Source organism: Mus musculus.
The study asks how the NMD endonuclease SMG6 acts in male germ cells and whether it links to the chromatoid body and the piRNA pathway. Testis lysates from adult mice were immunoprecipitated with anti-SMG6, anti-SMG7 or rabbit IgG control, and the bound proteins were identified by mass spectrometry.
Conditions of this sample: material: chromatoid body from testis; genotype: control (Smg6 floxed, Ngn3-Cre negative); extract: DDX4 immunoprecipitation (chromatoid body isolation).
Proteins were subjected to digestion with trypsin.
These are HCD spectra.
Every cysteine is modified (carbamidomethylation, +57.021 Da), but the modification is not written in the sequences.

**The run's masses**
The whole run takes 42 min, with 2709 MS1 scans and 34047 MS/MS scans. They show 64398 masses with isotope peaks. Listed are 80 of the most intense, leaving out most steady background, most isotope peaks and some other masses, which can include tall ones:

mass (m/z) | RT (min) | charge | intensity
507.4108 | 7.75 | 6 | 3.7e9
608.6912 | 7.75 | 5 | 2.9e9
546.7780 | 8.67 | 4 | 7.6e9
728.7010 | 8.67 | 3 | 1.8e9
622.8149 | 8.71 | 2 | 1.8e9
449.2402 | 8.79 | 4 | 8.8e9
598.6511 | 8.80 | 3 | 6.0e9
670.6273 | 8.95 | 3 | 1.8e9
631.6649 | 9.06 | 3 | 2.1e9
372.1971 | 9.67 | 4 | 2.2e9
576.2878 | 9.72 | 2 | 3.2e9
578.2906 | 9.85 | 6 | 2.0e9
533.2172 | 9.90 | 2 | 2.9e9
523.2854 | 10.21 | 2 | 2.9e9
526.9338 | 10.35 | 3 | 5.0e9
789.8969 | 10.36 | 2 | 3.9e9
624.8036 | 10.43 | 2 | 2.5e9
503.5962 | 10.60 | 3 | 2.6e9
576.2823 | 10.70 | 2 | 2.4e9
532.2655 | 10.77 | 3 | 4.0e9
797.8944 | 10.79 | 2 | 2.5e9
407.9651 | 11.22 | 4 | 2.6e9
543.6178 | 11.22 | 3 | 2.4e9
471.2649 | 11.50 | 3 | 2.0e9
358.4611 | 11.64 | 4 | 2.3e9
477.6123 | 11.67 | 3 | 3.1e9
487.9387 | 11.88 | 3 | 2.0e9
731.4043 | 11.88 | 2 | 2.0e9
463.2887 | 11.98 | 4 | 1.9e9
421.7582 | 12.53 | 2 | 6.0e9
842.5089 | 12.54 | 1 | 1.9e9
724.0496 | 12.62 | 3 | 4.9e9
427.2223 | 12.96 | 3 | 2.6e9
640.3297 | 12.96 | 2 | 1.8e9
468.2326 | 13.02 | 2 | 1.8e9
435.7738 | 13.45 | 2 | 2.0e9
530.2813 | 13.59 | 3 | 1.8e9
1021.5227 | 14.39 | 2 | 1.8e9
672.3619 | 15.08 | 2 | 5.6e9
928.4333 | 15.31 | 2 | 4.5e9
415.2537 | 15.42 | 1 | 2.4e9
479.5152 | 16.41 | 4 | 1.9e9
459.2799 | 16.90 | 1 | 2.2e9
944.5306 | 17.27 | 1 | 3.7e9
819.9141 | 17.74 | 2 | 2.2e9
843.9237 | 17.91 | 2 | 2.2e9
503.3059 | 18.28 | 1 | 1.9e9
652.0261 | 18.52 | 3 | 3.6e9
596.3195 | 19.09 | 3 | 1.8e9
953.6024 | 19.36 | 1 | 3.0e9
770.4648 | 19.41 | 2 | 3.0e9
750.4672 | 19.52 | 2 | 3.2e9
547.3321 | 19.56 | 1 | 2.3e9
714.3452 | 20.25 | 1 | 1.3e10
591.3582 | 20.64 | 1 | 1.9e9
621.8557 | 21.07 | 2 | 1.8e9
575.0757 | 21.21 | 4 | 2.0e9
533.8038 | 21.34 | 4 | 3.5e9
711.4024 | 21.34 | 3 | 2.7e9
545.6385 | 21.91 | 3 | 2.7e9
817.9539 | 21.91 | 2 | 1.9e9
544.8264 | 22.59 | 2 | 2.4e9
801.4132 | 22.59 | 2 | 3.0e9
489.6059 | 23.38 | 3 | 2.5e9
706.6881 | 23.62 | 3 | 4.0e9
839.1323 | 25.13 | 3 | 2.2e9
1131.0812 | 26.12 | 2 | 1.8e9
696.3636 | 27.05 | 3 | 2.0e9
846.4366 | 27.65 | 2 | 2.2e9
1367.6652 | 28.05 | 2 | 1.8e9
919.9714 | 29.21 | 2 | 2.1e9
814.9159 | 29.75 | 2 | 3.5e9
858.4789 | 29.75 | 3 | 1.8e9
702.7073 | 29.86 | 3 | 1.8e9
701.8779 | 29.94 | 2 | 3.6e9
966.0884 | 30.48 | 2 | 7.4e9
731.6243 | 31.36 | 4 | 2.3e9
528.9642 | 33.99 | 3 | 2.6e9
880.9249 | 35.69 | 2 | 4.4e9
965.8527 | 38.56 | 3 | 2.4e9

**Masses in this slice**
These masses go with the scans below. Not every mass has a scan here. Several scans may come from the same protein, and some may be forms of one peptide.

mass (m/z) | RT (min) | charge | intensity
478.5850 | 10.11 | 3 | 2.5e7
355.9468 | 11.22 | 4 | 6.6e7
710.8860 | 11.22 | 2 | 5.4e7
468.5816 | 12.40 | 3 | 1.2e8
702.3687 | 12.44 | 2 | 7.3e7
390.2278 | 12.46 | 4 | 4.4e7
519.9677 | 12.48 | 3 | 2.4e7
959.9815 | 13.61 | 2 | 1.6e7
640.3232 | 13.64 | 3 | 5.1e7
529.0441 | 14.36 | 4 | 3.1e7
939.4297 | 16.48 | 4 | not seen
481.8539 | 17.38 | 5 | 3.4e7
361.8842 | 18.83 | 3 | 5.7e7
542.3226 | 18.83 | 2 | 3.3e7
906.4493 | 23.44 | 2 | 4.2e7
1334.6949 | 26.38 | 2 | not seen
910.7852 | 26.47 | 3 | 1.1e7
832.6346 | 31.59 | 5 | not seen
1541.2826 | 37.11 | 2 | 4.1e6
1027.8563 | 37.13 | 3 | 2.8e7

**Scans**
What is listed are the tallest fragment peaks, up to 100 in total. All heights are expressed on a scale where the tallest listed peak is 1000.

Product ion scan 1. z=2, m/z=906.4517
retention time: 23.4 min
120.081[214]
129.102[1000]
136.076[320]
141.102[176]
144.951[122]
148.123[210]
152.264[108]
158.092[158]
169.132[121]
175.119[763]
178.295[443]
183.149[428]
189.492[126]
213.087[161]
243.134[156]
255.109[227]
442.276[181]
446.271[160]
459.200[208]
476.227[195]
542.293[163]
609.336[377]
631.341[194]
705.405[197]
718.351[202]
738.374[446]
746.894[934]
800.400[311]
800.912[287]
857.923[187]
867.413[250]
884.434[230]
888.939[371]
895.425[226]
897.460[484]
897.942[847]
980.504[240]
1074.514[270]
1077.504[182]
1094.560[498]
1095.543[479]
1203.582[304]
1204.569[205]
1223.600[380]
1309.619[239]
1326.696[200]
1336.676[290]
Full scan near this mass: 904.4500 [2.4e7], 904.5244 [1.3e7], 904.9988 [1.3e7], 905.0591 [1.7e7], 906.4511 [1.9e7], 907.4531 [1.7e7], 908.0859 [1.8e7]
Proposed sequence: GFDRIENLEEYTGLR
Probability correct: 0.99
Source protein: Dynein axonemal assembly factor 1 (Dnaaf1, Q9D2H9)
Peak labels: 120.081 = imm. F; 136.076 = imm. Y; 158.092 = y(1)-NH3; 175.119 = y(1); 243.134 = int IE; 446.271 = y(4); 459.200 = b(4)-NH3; 476.227 = b(4); 609.336 = y(5); 718.351 = b(6); 738.374 = y(6); 746.894 = y(12)²⁺; 867.413 = y(7); 897.460 = prec-H2O²⁺; 897.942 = prec-NH3²⁺; 980.504 = y(8); 1074.514 = b(9); 1077.504 = y(9)-NH3; 1094.560 = y(9); 1203.582 = b(10); 1223.600 = y(10); 1336.676 = y(11)

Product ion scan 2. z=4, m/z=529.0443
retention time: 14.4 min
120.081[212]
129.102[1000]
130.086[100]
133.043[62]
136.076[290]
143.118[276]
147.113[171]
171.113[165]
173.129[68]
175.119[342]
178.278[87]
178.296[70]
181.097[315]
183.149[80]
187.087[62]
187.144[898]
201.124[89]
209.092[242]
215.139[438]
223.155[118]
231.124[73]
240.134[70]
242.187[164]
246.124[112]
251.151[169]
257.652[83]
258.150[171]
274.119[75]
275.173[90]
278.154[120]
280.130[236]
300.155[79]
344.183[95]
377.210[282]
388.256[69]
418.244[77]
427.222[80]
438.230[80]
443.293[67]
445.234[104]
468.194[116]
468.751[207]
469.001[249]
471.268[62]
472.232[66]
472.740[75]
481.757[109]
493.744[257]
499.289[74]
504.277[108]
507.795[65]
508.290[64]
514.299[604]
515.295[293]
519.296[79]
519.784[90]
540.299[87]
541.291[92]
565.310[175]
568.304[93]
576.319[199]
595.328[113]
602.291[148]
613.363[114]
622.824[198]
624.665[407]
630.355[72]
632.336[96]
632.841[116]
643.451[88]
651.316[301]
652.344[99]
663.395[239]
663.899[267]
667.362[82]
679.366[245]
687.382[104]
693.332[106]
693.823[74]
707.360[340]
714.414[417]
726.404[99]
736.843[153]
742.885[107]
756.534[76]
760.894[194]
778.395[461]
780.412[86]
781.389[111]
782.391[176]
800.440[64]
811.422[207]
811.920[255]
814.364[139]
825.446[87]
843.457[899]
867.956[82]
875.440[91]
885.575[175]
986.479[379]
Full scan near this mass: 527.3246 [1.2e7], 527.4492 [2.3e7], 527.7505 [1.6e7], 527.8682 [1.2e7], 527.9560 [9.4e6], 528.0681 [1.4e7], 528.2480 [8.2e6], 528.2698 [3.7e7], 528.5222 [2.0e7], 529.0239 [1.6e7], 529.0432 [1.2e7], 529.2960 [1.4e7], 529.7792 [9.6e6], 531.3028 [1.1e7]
Proposed sequence: LKHLTYLDDRPVFPKDR
Probability correct: 0.99
Source protein: Dynein axonemal assembly factor 1 (Dnaaf1, Q9D2H9)
Peak labels: 120.081 = imm. F; 136.076 = imm. Y; 175.119 = y(1); 242.187 = b(2); 258.150 = y(4)²⁺; 377.210 = y(9)³⁺; 418.244 = y(3); 468.751 = y(15)⁴⁺; 469.001 = y(15)⁴⁺ iso1; 499.289 = y(8)-NH3²⁺; 507.795 = y(8)²⁺; 515.295 = y(4); 565.310 = y(9)²⁺; 622.824 = y(10)²⁺; 624.665 = y(15)³⁺; 667.362 = y(16)³⁺; 679.366 = y(11)²⁺; 726.404 = b(12)²⁺; 760.894 = y(12)²⁺; 811.422 = y(13)²⁺; 811.920 = y(13)²⁺ iso1; 867.956 = y(14)²⁺
Likely co-fragmented peptide: TLETVPLER (2+), giving 215.139 = b(2); 344.183 = b(3); 514.299 = y(4); 613.363 = y(5); 714.414 = y(6); 843.457 = y(7)

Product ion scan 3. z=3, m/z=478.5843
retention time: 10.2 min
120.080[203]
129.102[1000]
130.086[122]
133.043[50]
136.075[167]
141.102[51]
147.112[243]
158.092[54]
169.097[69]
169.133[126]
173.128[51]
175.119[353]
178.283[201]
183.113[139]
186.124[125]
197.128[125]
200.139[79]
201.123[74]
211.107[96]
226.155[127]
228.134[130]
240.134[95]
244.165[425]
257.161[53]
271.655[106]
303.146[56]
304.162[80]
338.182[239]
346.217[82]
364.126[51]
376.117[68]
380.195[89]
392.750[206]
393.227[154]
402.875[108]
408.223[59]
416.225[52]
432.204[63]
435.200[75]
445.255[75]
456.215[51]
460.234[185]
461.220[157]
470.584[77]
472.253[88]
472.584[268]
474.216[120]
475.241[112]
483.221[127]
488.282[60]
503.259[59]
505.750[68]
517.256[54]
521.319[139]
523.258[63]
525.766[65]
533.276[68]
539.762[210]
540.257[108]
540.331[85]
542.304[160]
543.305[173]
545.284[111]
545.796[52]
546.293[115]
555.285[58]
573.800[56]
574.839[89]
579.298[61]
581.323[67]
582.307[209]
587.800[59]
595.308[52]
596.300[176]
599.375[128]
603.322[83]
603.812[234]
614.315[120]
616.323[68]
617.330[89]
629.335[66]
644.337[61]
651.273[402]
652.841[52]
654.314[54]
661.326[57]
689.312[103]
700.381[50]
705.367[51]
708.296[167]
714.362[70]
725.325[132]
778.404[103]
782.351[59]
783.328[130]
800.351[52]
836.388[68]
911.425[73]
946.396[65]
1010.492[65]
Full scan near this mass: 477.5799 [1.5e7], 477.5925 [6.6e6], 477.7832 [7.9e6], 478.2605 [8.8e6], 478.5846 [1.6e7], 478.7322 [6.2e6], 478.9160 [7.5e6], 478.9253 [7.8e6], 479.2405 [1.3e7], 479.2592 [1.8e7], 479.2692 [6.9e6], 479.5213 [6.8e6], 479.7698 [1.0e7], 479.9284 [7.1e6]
Proposed sequence: LNPVVKNESDYR
Probability correct: 0.99
Source protein: Centrosomal protein of 72 kDa (Cep72, Q9D3R3)
Peak labels: 136.075 = imm. Y; 158.092 = y(1)-NH3; 175.119 = y(1); 200.139 = a(2); 211.107 = b(2)-NH3; 228.134 = b(2); 338.182 = y(2); 402.875 = y(10)³⁺; 435.200 = y(3)-H2O; 456.215 = y(7)²⁺; 472.584 = prec-H2O³⁺; 505.750 = y(8)²⁺; 555.285 = y(9)²⁺; 603.812 = y(10)²⁺; 651.273 = y(5)-H2O; 783.328 = y(6); 911.425 = y(7); 1010.492 = y(8)

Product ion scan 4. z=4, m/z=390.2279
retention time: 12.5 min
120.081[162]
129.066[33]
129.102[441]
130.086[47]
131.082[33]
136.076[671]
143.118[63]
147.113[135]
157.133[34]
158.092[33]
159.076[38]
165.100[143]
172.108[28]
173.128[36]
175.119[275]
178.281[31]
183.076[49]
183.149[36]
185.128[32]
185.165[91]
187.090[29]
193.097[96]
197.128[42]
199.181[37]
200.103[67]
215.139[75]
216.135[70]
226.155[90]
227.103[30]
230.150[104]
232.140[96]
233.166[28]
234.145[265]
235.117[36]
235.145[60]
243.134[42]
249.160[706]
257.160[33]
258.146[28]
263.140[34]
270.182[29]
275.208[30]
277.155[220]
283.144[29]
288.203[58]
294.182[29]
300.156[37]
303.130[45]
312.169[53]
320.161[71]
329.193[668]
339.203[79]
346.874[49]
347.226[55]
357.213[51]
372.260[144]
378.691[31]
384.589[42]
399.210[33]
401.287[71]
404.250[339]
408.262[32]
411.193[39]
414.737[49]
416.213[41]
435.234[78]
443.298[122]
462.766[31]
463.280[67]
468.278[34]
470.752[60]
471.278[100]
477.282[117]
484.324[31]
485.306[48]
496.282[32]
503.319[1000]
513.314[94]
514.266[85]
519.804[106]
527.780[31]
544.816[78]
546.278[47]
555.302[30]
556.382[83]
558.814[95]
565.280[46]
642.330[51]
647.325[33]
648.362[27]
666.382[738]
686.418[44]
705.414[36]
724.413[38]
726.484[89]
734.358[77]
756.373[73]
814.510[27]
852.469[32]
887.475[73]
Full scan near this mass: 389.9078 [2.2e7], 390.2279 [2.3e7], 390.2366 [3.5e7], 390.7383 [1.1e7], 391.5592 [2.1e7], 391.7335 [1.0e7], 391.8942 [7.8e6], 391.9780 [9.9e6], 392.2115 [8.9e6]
Proposed sequence: TKTKPHLFYIPGR
Probability correct: 0.99
Source protein: Pinin (Pnn, O35691)
Peak labels: 120.081 = imm. F; 136.076 = imm. Y; 158.092 = y(1)-NH3; 165.100 = y(3)²⁺; 175.119 = y(1); 230.150 = b(2); 232.140 = y(2); 312.169 = y(3)-NH3; 329.193 = y(3); 468.278 = b(8)-H2O²⁺; 477.282 = b(8)²⁺; 558.814 = b(9)²⁺
Likely co-fragmented peptide: AQLEGIIAPKK (3+), giving 147.113 = y(1); 200.103 = b(2); 275.208 = y(2); 372.260 = y(3); 443.298 = y(4); 556.382 = y(5); 726.484 = y(7)

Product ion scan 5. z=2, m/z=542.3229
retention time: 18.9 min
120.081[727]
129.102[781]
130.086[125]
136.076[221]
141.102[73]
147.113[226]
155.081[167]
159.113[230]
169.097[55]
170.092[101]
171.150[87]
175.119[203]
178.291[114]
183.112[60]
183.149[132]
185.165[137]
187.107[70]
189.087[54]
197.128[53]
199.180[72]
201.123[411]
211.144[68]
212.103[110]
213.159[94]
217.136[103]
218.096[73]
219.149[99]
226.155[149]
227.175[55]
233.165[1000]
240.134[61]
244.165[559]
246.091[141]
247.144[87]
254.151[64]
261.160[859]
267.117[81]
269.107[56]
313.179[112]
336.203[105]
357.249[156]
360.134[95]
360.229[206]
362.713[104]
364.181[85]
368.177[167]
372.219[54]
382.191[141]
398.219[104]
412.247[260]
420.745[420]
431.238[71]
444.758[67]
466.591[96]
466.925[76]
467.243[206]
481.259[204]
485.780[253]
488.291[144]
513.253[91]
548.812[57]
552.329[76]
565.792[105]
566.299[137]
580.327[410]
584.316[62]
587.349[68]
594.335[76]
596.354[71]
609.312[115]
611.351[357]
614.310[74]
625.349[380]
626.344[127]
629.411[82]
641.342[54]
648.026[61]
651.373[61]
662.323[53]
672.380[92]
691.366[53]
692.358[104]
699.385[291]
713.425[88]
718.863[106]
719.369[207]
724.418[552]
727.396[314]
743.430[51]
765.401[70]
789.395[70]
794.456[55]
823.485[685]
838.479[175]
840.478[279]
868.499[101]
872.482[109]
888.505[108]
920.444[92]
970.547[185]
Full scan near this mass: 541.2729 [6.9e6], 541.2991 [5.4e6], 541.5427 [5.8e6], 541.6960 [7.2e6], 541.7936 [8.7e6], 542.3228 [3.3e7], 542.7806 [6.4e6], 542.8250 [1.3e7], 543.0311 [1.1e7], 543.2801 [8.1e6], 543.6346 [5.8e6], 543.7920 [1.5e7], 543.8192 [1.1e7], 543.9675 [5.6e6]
Proposed sequence: LFVVHMLPK
Probability correct: 0.99
Source protein: Centrosomal protein of 72 kDa (Cep72, Q9D3R3)
Peak labels: 120.081 = imm. F; 129.102 = y(1)-H2O; 130.086 = y(1)-NH3; 147.113 = y(1); 183.149 = int LP-CO; 211.144 = int LP; 219.149 = int FV-CO; 226.155 = y(2)-H2O; 233.165 = a(2); 244.165 = y(2); 247.144 = int FV; 261.160 = b(2); 269.107 = int HM; 313.179 = y(5)²⁺; 336.203 = int VVH; 357.249 = y(3); 360.229 = b(3); 362.713 = y(6)²⁺; 368.177 = int VHM; 382.191 = int HML; 412.247 = y(7)²⁺; 420.745 = b(7)²⁺; 467.243 = int VVHM; 481.259 = int VHML; 485.780 = y(8)²⁺; 488.291 = y(4); 596.354 = b(5); 625.349 = y(5); 724.418 = y(6); 727.396 = b(6); 823.485 = y(7); 840.478 = b(7); 970.547 = y(8)

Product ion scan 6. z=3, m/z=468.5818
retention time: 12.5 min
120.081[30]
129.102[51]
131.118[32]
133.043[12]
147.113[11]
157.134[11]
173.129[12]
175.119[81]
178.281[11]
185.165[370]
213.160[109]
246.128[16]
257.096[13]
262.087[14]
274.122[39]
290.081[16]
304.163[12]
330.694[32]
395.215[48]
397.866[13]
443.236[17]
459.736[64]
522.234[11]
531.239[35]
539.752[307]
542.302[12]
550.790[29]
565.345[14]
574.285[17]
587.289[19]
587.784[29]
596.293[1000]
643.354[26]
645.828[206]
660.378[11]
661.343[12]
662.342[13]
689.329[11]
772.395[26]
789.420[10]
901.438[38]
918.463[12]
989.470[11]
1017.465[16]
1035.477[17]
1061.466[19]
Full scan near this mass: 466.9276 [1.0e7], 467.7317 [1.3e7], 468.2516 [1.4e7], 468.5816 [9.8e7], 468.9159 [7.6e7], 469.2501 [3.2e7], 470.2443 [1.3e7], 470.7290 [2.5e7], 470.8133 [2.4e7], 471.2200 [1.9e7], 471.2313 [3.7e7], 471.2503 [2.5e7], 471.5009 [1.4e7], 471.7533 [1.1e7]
Proposed sequence: LVLCEETVRER
Probability correct: 0.99
Source protein: Centrosomal protein of 72 kDa (Cep72, Q9D3R3)
Peak labels: 133.043 = imm. C(cam); 175.119 = y(1); 185.165 = a(2); 213.160 = b(2); 246.128 = int LC-CO; 262.087 = int CE-CO; 274.122 = int LC; 290.081 = int CE; 304.163 = y(2); 330.694 = y(5)²⁺; 395.215 = y(6)²⁺; 397.866 = y(9)³⁺; 443.236 = y(3)-NH3; 459.736 = y(7)²⁺; 531.239 = y(8)-NH3²⁺; 539.752 = y(8)²⁺; 542.302 = y(4)-NH3; 550.790 = b(9)²⁺; 587.289 = y(9)-H2O²⁺; 587.784 = y(9)-NH3²⁺; 596.293 = y(9)²⁺; 643.354 = y(5)-NH3; 645.828 = y(10)²⁺; 660.378 = y(5); 772.395 = y(6)-NH3; 789.420 = y(6); 901.438 = y(7)-NH3; 918.463 = y(7); 1061.466 = y(8)-NH3

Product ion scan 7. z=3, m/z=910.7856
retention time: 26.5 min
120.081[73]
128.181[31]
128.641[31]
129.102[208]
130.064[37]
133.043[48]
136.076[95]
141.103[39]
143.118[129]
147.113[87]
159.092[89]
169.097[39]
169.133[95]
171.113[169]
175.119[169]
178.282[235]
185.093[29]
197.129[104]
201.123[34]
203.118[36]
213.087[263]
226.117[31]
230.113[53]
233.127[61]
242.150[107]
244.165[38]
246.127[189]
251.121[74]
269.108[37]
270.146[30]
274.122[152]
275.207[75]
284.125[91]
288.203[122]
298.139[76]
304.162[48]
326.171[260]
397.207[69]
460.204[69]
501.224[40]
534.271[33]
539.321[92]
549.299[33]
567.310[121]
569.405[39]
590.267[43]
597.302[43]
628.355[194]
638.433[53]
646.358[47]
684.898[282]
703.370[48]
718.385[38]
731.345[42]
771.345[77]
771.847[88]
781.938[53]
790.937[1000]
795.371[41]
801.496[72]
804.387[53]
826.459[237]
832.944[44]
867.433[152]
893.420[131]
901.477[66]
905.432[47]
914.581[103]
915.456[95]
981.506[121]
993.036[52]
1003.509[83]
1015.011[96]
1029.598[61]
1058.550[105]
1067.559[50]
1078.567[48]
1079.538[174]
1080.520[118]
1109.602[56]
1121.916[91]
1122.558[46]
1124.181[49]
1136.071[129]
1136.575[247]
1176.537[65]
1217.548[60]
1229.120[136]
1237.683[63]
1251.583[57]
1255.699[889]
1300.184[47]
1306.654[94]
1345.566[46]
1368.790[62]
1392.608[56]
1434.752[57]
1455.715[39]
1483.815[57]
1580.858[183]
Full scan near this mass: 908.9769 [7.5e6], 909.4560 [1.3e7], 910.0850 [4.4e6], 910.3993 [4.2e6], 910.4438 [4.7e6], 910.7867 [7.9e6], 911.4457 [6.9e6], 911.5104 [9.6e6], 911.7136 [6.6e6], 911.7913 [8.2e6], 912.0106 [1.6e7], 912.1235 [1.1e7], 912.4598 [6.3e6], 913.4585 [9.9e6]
Proposed sequence: CLWLECNGIQRIENLQAQSELR
Probability correct: 0.90
Source protein: Dynein axonemal assembly factor 1 (Dnaaf1, Q9D2H9)
Peak labels: 133.043 = a(1); 159.092 = imm. W; 175.119 = y(1); 246.127 = a(2); 274.122 = b(2); 288.203 = y(2); 460.204 = b(3); 703.370 = y(6); 1015.011 = y(17)²⁺; 1058.550 = y(9); 1079.538 = y(18)²⁺; 1136.071 = y(19)²⁺; 1136.575 = y(19)²⁺ iso1; 1229.120 = y(20)²⁺

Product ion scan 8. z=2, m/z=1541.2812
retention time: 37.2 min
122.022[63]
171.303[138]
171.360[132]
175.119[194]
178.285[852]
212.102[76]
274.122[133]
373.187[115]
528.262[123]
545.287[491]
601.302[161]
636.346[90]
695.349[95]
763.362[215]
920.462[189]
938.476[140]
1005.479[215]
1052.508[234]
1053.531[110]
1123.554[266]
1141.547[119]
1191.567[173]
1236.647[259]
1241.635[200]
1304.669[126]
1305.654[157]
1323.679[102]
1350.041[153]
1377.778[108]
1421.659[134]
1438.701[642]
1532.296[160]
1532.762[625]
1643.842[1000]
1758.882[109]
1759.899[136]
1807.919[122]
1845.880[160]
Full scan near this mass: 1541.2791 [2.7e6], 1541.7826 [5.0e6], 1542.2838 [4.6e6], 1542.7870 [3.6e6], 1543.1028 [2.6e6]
Proposed sequence: LCVLDLSHNALSDPEILSVLESMPCLR
Probability correct: 0.99
Source protein: Dynein axonemal assembly factor 1 (Dnaaf1, Q9D2H9)
Peak labels: 175.119 = y(1); 274.122 = b(2); 373.187 = b(3); 528.262 = y(4)-NH3; 545.287 = y(4); 601.302 = b(5); 763.362 = y(6); 920.462 = b(8)-H2O; 938.476 = b(8); 1005.479 = y(8); 1052.508 = b(9); 1123.554 = b(10); 1191.567 = y(10); 1236.647 = b(11); 1304.669 = y(11); 1305.654 = b(12)-H2O; 1323.679 = b(12); 1421.659 = b(13)-NH3; 1438.701 = b(13); 1532.296 = prec-H2O²⁺; 1532.762 = prec-NH3²⁺; 1643.842 = y(14); 1758.882 = y(15); 1759.899 = b(16)-H2O; 1845.880 = y(16)

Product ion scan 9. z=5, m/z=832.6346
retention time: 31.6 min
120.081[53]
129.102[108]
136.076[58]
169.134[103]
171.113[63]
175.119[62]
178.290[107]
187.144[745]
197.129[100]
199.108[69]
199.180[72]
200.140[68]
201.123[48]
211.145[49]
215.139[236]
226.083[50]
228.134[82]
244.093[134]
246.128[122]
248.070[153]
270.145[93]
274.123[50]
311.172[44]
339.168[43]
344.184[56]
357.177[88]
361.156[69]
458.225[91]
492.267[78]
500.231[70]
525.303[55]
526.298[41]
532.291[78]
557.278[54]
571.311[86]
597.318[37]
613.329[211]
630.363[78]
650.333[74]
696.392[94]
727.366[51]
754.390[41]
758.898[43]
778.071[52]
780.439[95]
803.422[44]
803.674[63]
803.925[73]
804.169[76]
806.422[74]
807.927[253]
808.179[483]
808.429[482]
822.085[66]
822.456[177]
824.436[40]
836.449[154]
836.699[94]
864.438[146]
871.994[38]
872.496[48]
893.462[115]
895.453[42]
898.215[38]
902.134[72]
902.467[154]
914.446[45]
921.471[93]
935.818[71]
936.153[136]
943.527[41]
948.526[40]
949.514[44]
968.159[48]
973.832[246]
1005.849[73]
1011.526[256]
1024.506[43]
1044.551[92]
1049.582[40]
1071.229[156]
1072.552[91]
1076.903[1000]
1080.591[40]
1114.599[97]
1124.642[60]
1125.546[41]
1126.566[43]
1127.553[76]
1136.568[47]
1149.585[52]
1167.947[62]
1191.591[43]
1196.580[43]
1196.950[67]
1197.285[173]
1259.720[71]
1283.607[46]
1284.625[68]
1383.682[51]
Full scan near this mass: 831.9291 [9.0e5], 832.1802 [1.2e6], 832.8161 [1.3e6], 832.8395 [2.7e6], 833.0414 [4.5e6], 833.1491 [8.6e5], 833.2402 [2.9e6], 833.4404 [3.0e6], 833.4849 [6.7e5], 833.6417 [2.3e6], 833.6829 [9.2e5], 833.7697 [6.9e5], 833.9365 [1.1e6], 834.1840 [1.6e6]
Proposed sequence: TIENLSCLPVLNTLQMAHNRLETVADIEHLRECLR
Probability correct: 0.90
Source protein: Dynein axonemal assembly factor 1 (Dnaaf1, Q9D2H9)
Peak labels: 175.119 = y(1); 187.144 = a(2); 197.129 = b(2)-H2O; 215.139 = b(2); 339.168 = int IEN-H2O; 344.184 = b(3); 357.177 = int IEN; 361.156 = int LSC; 458.225 = b(4); 492.267 = y(7)²⁺; 525.303 = int PVLNT; 571.311 = b(5); 613.329 = y(9)²⁺; 754.390 = y(18)³⁺; 778.071 = y(19)³⁺; 806.422 = y(13)²⁺; 864.438 = y(21)³⁺; 902.134 = y(22)³⁺; 902.467 = y(22)³⁺ iso1; 935.818 = y(23)³⁺; 936.153 = y(23)³⁺ iso1; 973.832 = y(24)³⁺; 1011.526 = y(25)³⁺; 1044.551 = y(26)³⁺; 1076.903 = y(27)³⁺; 1114.599 = y(28)³⁺; 1167.947 = y(29)³⁺; 1196.950 = y(30)³⁺; 1197.285 = y(30)³⁺ iso1

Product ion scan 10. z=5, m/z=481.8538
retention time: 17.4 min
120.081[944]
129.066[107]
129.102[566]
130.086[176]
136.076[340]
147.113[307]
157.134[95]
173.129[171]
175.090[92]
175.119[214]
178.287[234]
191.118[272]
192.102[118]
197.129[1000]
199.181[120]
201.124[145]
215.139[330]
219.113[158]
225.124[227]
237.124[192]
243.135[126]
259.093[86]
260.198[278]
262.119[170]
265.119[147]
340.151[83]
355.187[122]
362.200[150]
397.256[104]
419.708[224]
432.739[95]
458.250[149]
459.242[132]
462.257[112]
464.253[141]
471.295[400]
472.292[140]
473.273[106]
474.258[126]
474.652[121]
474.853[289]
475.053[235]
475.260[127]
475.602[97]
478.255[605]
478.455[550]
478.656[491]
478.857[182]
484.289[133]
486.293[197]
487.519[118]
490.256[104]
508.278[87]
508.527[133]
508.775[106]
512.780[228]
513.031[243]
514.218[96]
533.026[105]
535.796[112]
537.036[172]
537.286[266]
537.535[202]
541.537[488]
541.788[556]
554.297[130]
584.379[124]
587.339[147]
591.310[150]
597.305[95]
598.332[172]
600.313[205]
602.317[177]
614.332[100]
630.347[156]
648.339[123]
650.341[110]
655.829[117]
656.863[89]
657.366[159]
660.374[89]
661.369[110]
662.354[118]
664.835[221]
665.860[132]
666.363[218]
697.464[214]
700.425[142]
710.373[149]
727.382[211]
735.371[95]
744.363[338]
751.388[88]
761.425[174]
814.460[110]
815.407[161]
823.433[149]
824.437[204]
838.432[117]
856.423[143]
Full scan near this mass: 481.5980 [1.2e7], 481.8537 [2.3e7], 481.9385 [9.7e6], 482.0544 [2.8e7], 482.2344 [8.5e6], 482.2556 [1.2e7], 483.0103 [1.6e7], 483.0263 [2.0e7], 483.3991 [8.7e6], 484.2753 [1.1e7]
Proposed sequence: ELDTLRQHLDKSLEENSHLK
Probability correct: 0.90
Source protein: Centrosomal protein of 72 kDa (Cep72, Q9D3R3)
Peak labels: 129.102 = y(1)-H2O; 130.086 = y(1)-NH3; 147.113 = y(1); 215.139 = a(2); 225.124 = b(2)-H2O; 243.135 = b(2); 260.198 = y(2); 340.151 = b(3)-H2O; 355.187 = y(6)-H2O²⁺; 397.256 = y(3); 419.708 = y(7)-H2O²⁺; 478.255 = prec-H2O⁵⁺; 478.455 = prec-NH3⁵⁺; 478.656 = prec-NH3⁵⁺ iso1; 478.857 = prec-NH3⁵⁺ iso2; 484.289 = y(4); 598.332 = y(5); 602.317 = b(10)-H2O²⁺; 650.341 = y(11)²⁺; 666.363 = b(11)-H2O²⁺; 727.382 = y(6); 856.423 = y(7)

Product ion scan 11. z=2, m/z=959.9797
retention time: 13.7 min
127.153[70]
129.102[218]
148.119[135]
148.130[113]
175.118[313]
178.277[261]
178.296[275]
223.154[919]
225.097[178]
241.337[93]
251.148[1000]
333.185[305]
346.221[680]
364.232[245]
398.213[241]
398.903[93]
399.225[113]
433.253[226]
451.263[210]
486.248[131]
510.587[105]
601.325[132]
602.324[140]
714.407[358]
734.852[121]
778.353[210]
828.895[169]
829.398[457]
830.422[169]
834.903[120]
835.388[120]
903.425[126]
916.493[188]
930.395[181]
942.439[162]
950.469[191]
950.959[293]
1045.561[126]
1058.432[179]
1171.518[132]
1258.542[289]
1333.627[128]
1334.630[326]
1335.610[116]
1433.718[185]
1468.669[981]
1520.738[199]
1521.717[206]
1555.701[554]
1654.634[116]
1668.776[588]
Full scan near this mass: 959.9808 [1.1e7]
Proposed sequence: HLLSPLSIQHQCGDSAR
Probability correct: 0.99
Source protein: Centrosomal protein of 72 kDa (Cep72, Q9D3R3)
Peak labels: 175.118 = y(1); 223.154 = a(2); 251.148 = b(2); 333.185 = y(3); 346.221 = b(3)-H2O; 364.232 = b(3); 433.253 = b(4)-H2O; 451.263 = b(4); 734.852 = y(13)²⁺; 778.353 = y(14)²⁺; 828.895 = b(15)-NH3²⁺; 834.903 = y(15)²⁺; 950.959 = prec-H2O²⁺; 1058.432 = y(9); 1171.518 = y(10); 1258.542 = y(11); 1468.669 = y(13); 1555.701 = y(14); 1668.776 = y(15)
Likely co-fragmented peptide: LFHSVCESKDLPETVR (2+), giving 398.213 = b(3); 601.325 = y(5); 714.407 = y(6); 1333.627 = y(11)

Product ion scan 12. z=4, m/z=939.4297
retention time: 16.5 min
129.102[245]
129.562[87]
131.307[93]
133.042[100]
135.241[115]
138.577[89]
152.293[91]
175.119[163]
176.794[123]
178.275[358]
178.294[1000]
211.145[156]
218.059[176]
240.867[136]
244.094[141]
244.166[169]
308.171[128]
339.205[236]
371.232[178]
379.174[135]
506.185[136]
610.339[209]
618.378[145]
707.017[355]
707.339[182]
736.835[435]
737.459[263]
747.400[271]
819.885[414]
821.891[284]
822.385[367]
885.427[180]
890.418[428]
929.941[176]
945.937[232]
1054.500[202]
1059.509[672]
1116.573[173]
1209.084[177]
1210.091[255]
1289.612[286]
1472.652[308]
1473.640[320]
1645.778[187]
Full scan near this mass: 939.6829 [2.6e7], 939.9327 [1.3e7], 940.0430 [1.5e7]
Proposed sequence: GCPGHSPQDQLCGELPLQHGLPEACHMHVQHAR via the M+1 peak
Probability correct: 0.80
Next best: another sequence or form (confidence 0.20)
Source protein: Centrosomal protein of 72 kDa (Cep72, Q9D3R3), if the peptide is right
Peak labels: 133.042 = imm. C(cam); 175.119 = y(1); 218.059 = b(2); 308.171 = int HGL; 339.205 = int PLQ; 379.174 = int PGHS; 610.339 = y(5); 736.835 = y(12)²⁺; 747.400 = y(6); 821.891 = y(14)²⁺; 822.385 = y(14)²⁺ iso1; 890.418 = y(15)²⁺; 945.937 = y(16)-NH3²⁺; 1059.509 = y(18)²⁺; 1209.084 = y(21)²⁺; 1472.652 = y(12)

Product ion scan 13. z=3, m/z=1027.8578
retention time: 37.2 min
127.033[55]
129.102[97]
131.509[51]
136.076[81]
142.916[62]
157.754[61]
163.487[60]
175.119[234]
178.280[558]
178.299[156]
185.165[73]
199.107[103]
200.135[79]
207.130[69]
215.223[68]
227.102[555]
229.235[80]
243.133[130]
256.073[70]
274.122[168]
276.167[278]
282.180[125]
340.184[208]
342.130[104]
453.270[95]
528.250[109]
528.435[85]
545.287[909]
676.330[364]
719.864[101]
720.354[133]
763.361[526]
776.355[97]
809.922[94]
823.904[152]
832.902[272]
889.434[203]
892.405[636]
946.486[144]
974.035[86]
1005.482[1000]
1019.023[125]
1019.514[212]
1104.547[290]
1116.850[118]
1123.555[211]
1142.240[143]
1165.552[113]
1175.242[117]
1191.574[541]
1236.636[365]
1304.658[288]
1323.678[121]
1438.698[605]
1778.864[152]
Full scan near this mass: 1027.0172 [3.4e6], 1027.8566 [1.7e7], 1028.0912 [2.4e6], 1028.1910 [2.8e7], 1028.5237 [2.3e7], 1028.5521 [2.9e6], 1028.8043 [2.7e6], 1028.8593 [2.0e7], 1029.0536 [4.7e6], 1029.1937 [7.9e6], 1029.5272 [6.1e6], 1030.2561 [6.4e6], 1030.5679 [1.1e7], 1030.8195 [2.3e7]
Same neutral mass as scan 8, in a different charge state and at about the same time. Shared peaks include that scan's b(12), b(13), y(1), y(4), y(6), y(8), y(10) and y(11).
Proposed sequence: LCVLDLSHNALSDPEILSVLESMPCLR
Probability correct: 0.90
Source protein: Dynein axonemal assembly factor 1 (Dnaaf1, Q9D2H9)
Peak labels: 175.119 = y(1); 199.107 = int PE-CO; 227.102 = int PE; 243.133 = int EI; 274.122 = b(2); 340.184 = int PEI; 342.130 = int DPE; 453.270 = int PEIL; 528.250 = y(4)-NH3; 545.287 = y(4); 676.330 = y(5); 719.864 = b(13)²⁺; 763.361 = y(6); 823.904 = b(15)-H2O²⁺; 832.902 = b(15)²⁺; 889.434 = b(16)²⁺; 892.405 = y(7); 1005.482 = y(8); 1104.547 = y(9); 1123.555 = b(10); 1191.574 = y(10); 1236.636 = b(11); 1304.658 = y(11); 1323.678 = b(12); 1438.698 = b(13)

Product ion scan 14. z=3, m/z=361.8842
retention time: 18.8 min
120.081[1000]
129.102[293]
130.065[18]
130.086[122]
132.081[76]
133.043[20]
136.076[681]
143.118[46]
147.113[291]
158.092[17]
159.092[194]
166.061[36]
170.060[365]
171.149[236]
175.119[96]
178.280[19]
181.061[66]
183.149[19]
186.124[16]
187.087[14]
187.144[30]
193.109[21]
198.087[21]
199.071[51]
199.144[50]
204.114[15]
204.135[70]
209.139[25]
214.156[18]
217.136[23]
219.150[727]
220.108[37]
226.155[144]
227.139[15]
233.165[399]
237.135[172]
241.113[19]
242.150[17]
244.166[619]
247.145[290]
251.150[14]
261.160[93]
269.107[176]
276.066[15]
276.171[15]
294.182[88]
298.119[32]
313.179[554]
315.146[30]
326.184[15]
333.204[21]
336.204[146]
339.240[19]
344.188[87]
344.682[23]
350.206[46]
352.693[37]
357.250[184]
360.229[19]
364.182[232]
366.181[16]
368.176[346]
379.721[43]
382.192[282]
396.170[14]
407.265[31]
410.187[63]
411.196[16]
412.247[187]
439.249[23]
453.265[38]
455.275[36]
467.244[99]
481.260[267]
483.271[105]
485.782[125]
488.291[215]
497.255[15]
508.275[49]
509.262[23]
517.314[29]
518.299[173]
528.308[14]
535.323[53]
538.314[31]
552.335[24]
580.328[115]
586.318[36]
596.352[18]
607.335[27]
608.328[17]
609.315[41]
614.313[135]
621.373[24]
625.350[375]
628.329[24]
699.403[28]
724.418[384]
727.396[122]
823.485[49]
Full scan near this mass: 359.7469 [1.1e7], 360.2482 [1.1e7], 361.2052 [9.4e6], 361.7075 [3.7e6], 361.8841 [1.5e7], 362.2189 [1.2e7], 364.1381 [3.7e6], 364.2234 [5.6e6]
Same neutral mass as scan 5, in a different charge state and at about the same time. Recurring here: scan 5's y(3), y(4), y(5), y(5)²⁺, y(6), y(7), y(7)²⁺ and y(8)²⁺.
Proposed sequence: LFVVHMLPK
Probability correct: 0.99
Source protein: Centrosomal protein of 72 kDa (Cep72, Q9D3R3)
Peak labels: 120.081 = imm. F; 129.102 = y(1)-H2O; 130.086 = y(1)-NH3; 147.113 = y(1); 171.149 = int VV-CO; 199.144 = int VV; 209.139 = int VH-CO; 219.150 = int FV-CO; 226.155 = y(2)-H2O; 227.139 = y(2)-NH3; 233.165 = a(2); 237.135 = int VH; 241.113 = int HM-CO; 244.166 = y(2); 247.145 = int FV; 261.160 = b(2); 269.107 = int HM; 313.179 = y(5)²⁺; 336.204 = int VVH; 339.240 = y(3)-H2O; 357.250 = y(3); 360.229 = b(3); 368.176 = int VHM; 382.192 = int HML; 412.247 = y(7)²⁺; 467.244 = int VVHM; 481.260 = int VHML; 483.271 = int FVVH; 485.782 = y(8)²⁺; 488.291 = y(4); 596.352 = b(5); 608.328 = y(5)-NH3; 625.350 = y(5); 699.403 = a(6); 724.418 = y(6); 727.396 = b(6); 823.485 = y(7)

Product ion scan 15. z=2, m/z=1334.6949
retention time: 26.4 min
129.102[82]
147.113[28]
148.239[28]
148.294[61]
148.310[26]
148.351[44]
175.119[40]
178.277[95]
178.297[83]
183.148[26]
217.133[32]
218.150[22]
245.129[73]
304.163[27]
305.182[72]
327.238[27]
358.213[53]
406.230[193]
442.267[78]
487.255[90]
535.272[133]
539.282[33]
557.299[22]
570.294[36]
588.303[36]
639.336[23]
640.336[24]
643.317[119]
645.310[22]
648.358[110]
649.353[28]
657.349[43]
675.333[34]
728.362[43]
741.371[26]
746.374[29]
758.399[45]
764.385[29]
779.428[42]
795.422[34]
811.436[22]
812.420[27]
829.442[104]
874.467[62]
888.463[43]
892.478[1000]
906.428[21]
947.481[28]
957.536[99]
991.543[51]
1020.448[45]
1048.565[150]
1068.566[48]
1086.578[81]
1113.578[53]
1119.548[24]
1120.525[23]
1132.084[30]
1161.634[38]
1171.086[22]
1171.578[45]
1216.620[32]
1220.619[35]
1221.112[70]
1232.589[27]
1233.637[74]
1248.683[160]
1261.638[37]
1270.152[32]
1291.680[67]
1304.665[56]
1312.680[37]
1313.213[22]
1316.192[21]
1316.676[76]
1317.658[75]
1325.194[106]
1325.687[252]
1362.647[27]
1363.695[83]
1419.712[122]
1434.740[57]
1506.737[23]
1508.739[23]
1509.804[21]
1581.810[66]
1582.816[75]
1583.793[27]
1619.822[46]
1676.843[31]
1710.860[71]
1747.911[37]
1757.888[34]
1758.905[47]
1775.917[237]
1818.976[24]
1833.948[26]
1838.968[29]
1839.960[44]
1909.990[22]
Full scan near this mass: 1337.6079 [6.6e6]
Proposed sequence: KVVDNTTAKEFADSLGVPFLETSAK via the M+1 peak
Probability correct: 0.99
Source protein: Ras-related protein Rab-1B (Rab1b, Q9D1G1)
Peak labels: 129.102 = y(1)-H2O; 147.113 = y(1); 217.133 = int PF-CO; 218.150 = y(2); 245.129 = int PF; 305.182 = y(3); 327.238 = b(3); 358.213 = int PFL; 406.230 = y(4); 442.267 = b(4); 487.255 = int PFLE; 535.272 = y(5); 539.282 = b(5)-NH3; 588.303 = int PFLET; 639.336 = b(6)-H2O; 640.336 = b(6)-NH3; 648.358 = y(6); 657.349 = b(6); 675.333 = int PFLETS; 741.371 = b(7)-NH3; 758.399 = b(7); 795.422 = y(7); 811.436 = b(8)-H2O; 812.420 = b(8)-NH3; 829.442 = b(8); 874.467 = y(8)-H2O; 888.463 = b(17)²⁺; 892.478 = y(8); 957.536 = b(9); 991.543 = y(9); 1048.565 = y(10); 1068.566 = b(10)-H2O; 1086.578 = b(10); 1113.578 = y(21)²⁺; 1161.634 = y(11); 1171.086 = y(22)²⁺; 1171.578 = y(22)²⁺ iso1; 1216.620 = b(11)-NH3; 1220.619 = y(23)²⁺; 1221.112 = y(23)²⁺ iso1; 1233.637 = b(11); 1248.683 = y(12); 1261.638 = y(24)-NH3²⁺; 1270.152 = y(24)²⁺; 1304.665 = b(12); 1325.194 = prec-H2O²⁺; 1325.687 = prec-NH3²⁺; 1363.695 = y(13); 1419.712 = b(13); 1434.740 = y(14); 1506.737 = b(14); 1581.810 = y(15); 1582.816 = y(15) iso1; 1619.822 = b(15); 1676.843 = b(16); 1710.860 = y(16); 1747.911 = a(17); 1757.888 = b(17)-H2O; 1758.905 = b(17)-NH3; 1775.917 = b(17); 1838.968 = y(17); 1839.960 = y(17) iso1; 1909.990 = y(18)

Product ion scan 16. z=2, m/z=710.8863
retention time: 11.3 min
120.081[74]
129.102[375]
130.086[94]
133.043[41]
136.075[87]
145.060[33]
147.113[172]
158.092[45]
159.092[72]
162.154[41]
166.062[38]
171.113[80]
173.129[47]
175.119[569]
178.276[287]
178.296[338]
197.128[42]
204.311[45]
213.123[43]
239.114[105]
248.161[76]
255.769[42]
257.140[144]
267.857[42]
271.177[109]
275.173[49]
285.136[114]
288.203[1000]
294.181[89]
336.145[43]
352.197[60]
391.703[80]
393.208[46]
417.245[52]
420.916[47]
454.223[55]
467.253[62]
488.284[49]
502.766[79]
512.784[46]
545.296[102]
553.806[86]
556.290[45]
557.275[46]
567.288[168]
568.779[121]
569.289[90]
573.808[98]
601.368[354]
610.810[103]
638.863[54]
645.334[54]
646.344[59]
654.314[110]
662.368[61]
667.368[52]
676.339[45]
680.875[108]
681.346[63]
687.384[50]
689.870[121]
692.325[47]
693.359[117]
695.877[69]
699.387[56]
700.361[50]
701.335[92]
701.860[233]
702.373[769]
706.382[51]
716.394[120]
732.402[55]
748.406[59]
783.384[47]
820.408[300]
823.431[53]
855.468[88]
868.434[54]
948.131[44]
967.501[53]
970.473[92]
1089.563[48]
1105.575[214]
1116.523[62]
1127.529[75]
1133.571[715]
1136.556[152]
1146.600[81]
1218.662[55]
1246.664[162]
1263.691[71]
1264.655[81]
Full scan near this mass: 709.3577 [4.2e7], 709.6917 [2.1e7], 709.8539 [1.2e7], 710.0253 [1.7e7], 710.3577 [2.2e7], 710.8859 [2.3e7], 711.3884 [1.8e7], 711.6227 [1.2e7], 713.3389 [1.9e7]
Proposed sequence: SGLGPHRDLAELR
Probability correct: 0.99
Source protein: Centrosomal protein of 72 kDa (Cep72, Q9D3R3)
Peak labels: 145.060 = b(2); 158.092 = y(1)-NH3; 171.113 = int GL; 175.119 = y(1); 271.177 = y(2)-NH3; 288.203 = y(2); 417.245 = y(3); 467.253 = b(9)²⁺; 488.284 = y(4); 502.766 = b(10)²⁺; 545.296 = y(9)-NH3²⁺; 553.806 = y(9)²⁺; 567.288 = b(11)²⁺; 573.808 = y(10)-NH3²⁺; 601.368 = y(5); 638.863 = y(11)²⁺; 667.368 = y(12)²⁺; 702.373 = prec-NH3²⁺; 716.394 = y(6); 820.408 = b(8); 855.468 = y(7)-NH3; 1105.575 = a(11); 1133.571 = b(11); 1146.600 = y(10)-NH3; 1218.662 = a(12); 1246.664 = b(12)

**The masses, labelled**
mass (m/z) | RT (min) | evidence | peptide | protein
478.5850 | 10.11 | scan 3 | LNPVVKNESDYR | Cep72
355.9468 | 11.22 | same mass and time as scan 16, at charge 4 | SGLGPHRDLAELR | Cep72
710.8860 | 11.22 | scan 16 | SGLGPHRDLAELR | Cep72
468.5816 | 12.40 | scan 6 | LVLCEETVRER | Cep72
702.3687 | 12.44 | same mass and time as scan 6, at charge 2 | LVLCEETVRER | Cep72
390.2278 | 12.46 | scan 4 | TKTKPHLFYIPGR | Pnn
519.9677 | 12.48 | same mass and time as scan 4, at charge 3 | TKTKPHLFYIPGR | Pnn
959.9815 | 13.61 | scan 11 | HLLSPLSIQHQCGDSAR | Cep72
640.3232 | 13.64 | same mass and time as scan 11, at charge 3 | HLLSPLSIQHQCGDSAR | Cep72
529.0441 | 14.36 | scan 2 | LKHLTYLDDRPVFPKDR | Dnaaf1
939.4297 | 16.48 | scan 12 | GCPGHSPQDQLCGELPLQHGLPEACHMHVQHAR via the M+1 peak (uncertain) | Cep72, if the peptide is right
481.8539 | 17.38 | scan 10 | ELDTLRQHLDKSLEENSHLK | Cep72
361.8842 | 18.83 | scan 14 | LFVVHMLPK | Cep72
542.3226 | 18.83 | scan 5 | LFVVHMLPK | Cep72
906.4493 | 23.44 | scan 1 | GFDRIENLEEYTGLR | Dnaaf1
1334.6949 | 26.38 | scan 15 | KVVDNTTAKEFADSLGVPFLETSAK via the M+1 peak | Rab1b
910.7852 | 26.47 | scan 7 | CLWLECNGIQRIENLQAQSELR | Dnaaf1
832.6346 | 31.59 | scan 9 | TIENLSCLPVLNTLQMAHNRLETVADIEHLRECLR | Dnaaf1
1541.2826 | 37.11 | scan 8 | LCVLDLSHNALSDPEILSVLESMPCLR | Dnaaf1
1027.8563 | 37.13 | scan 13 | LCVLDLSHNALSDPEILSVLESMPCLR | Dnaaf1

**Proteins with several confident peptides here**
- Scans 1, 2, 7, 8, 9 and 13: 5 peptides of Dynein axonemal assembly factor 1 (Dnaaf1, Q9D2H9). These scans cover residues 112-148, 181-242 and 266-282 of its 634 residues.
- Scans 3, 5, 6, 10, 11, 14 and 16: 6 peptides of Centrosomal protein of 72 kDa (Cep72, Q9D3R3). These scans cover residues 7-30, 109-129, 233-249 and 511-530 of its 646 residues. Scan 12 may belong here too.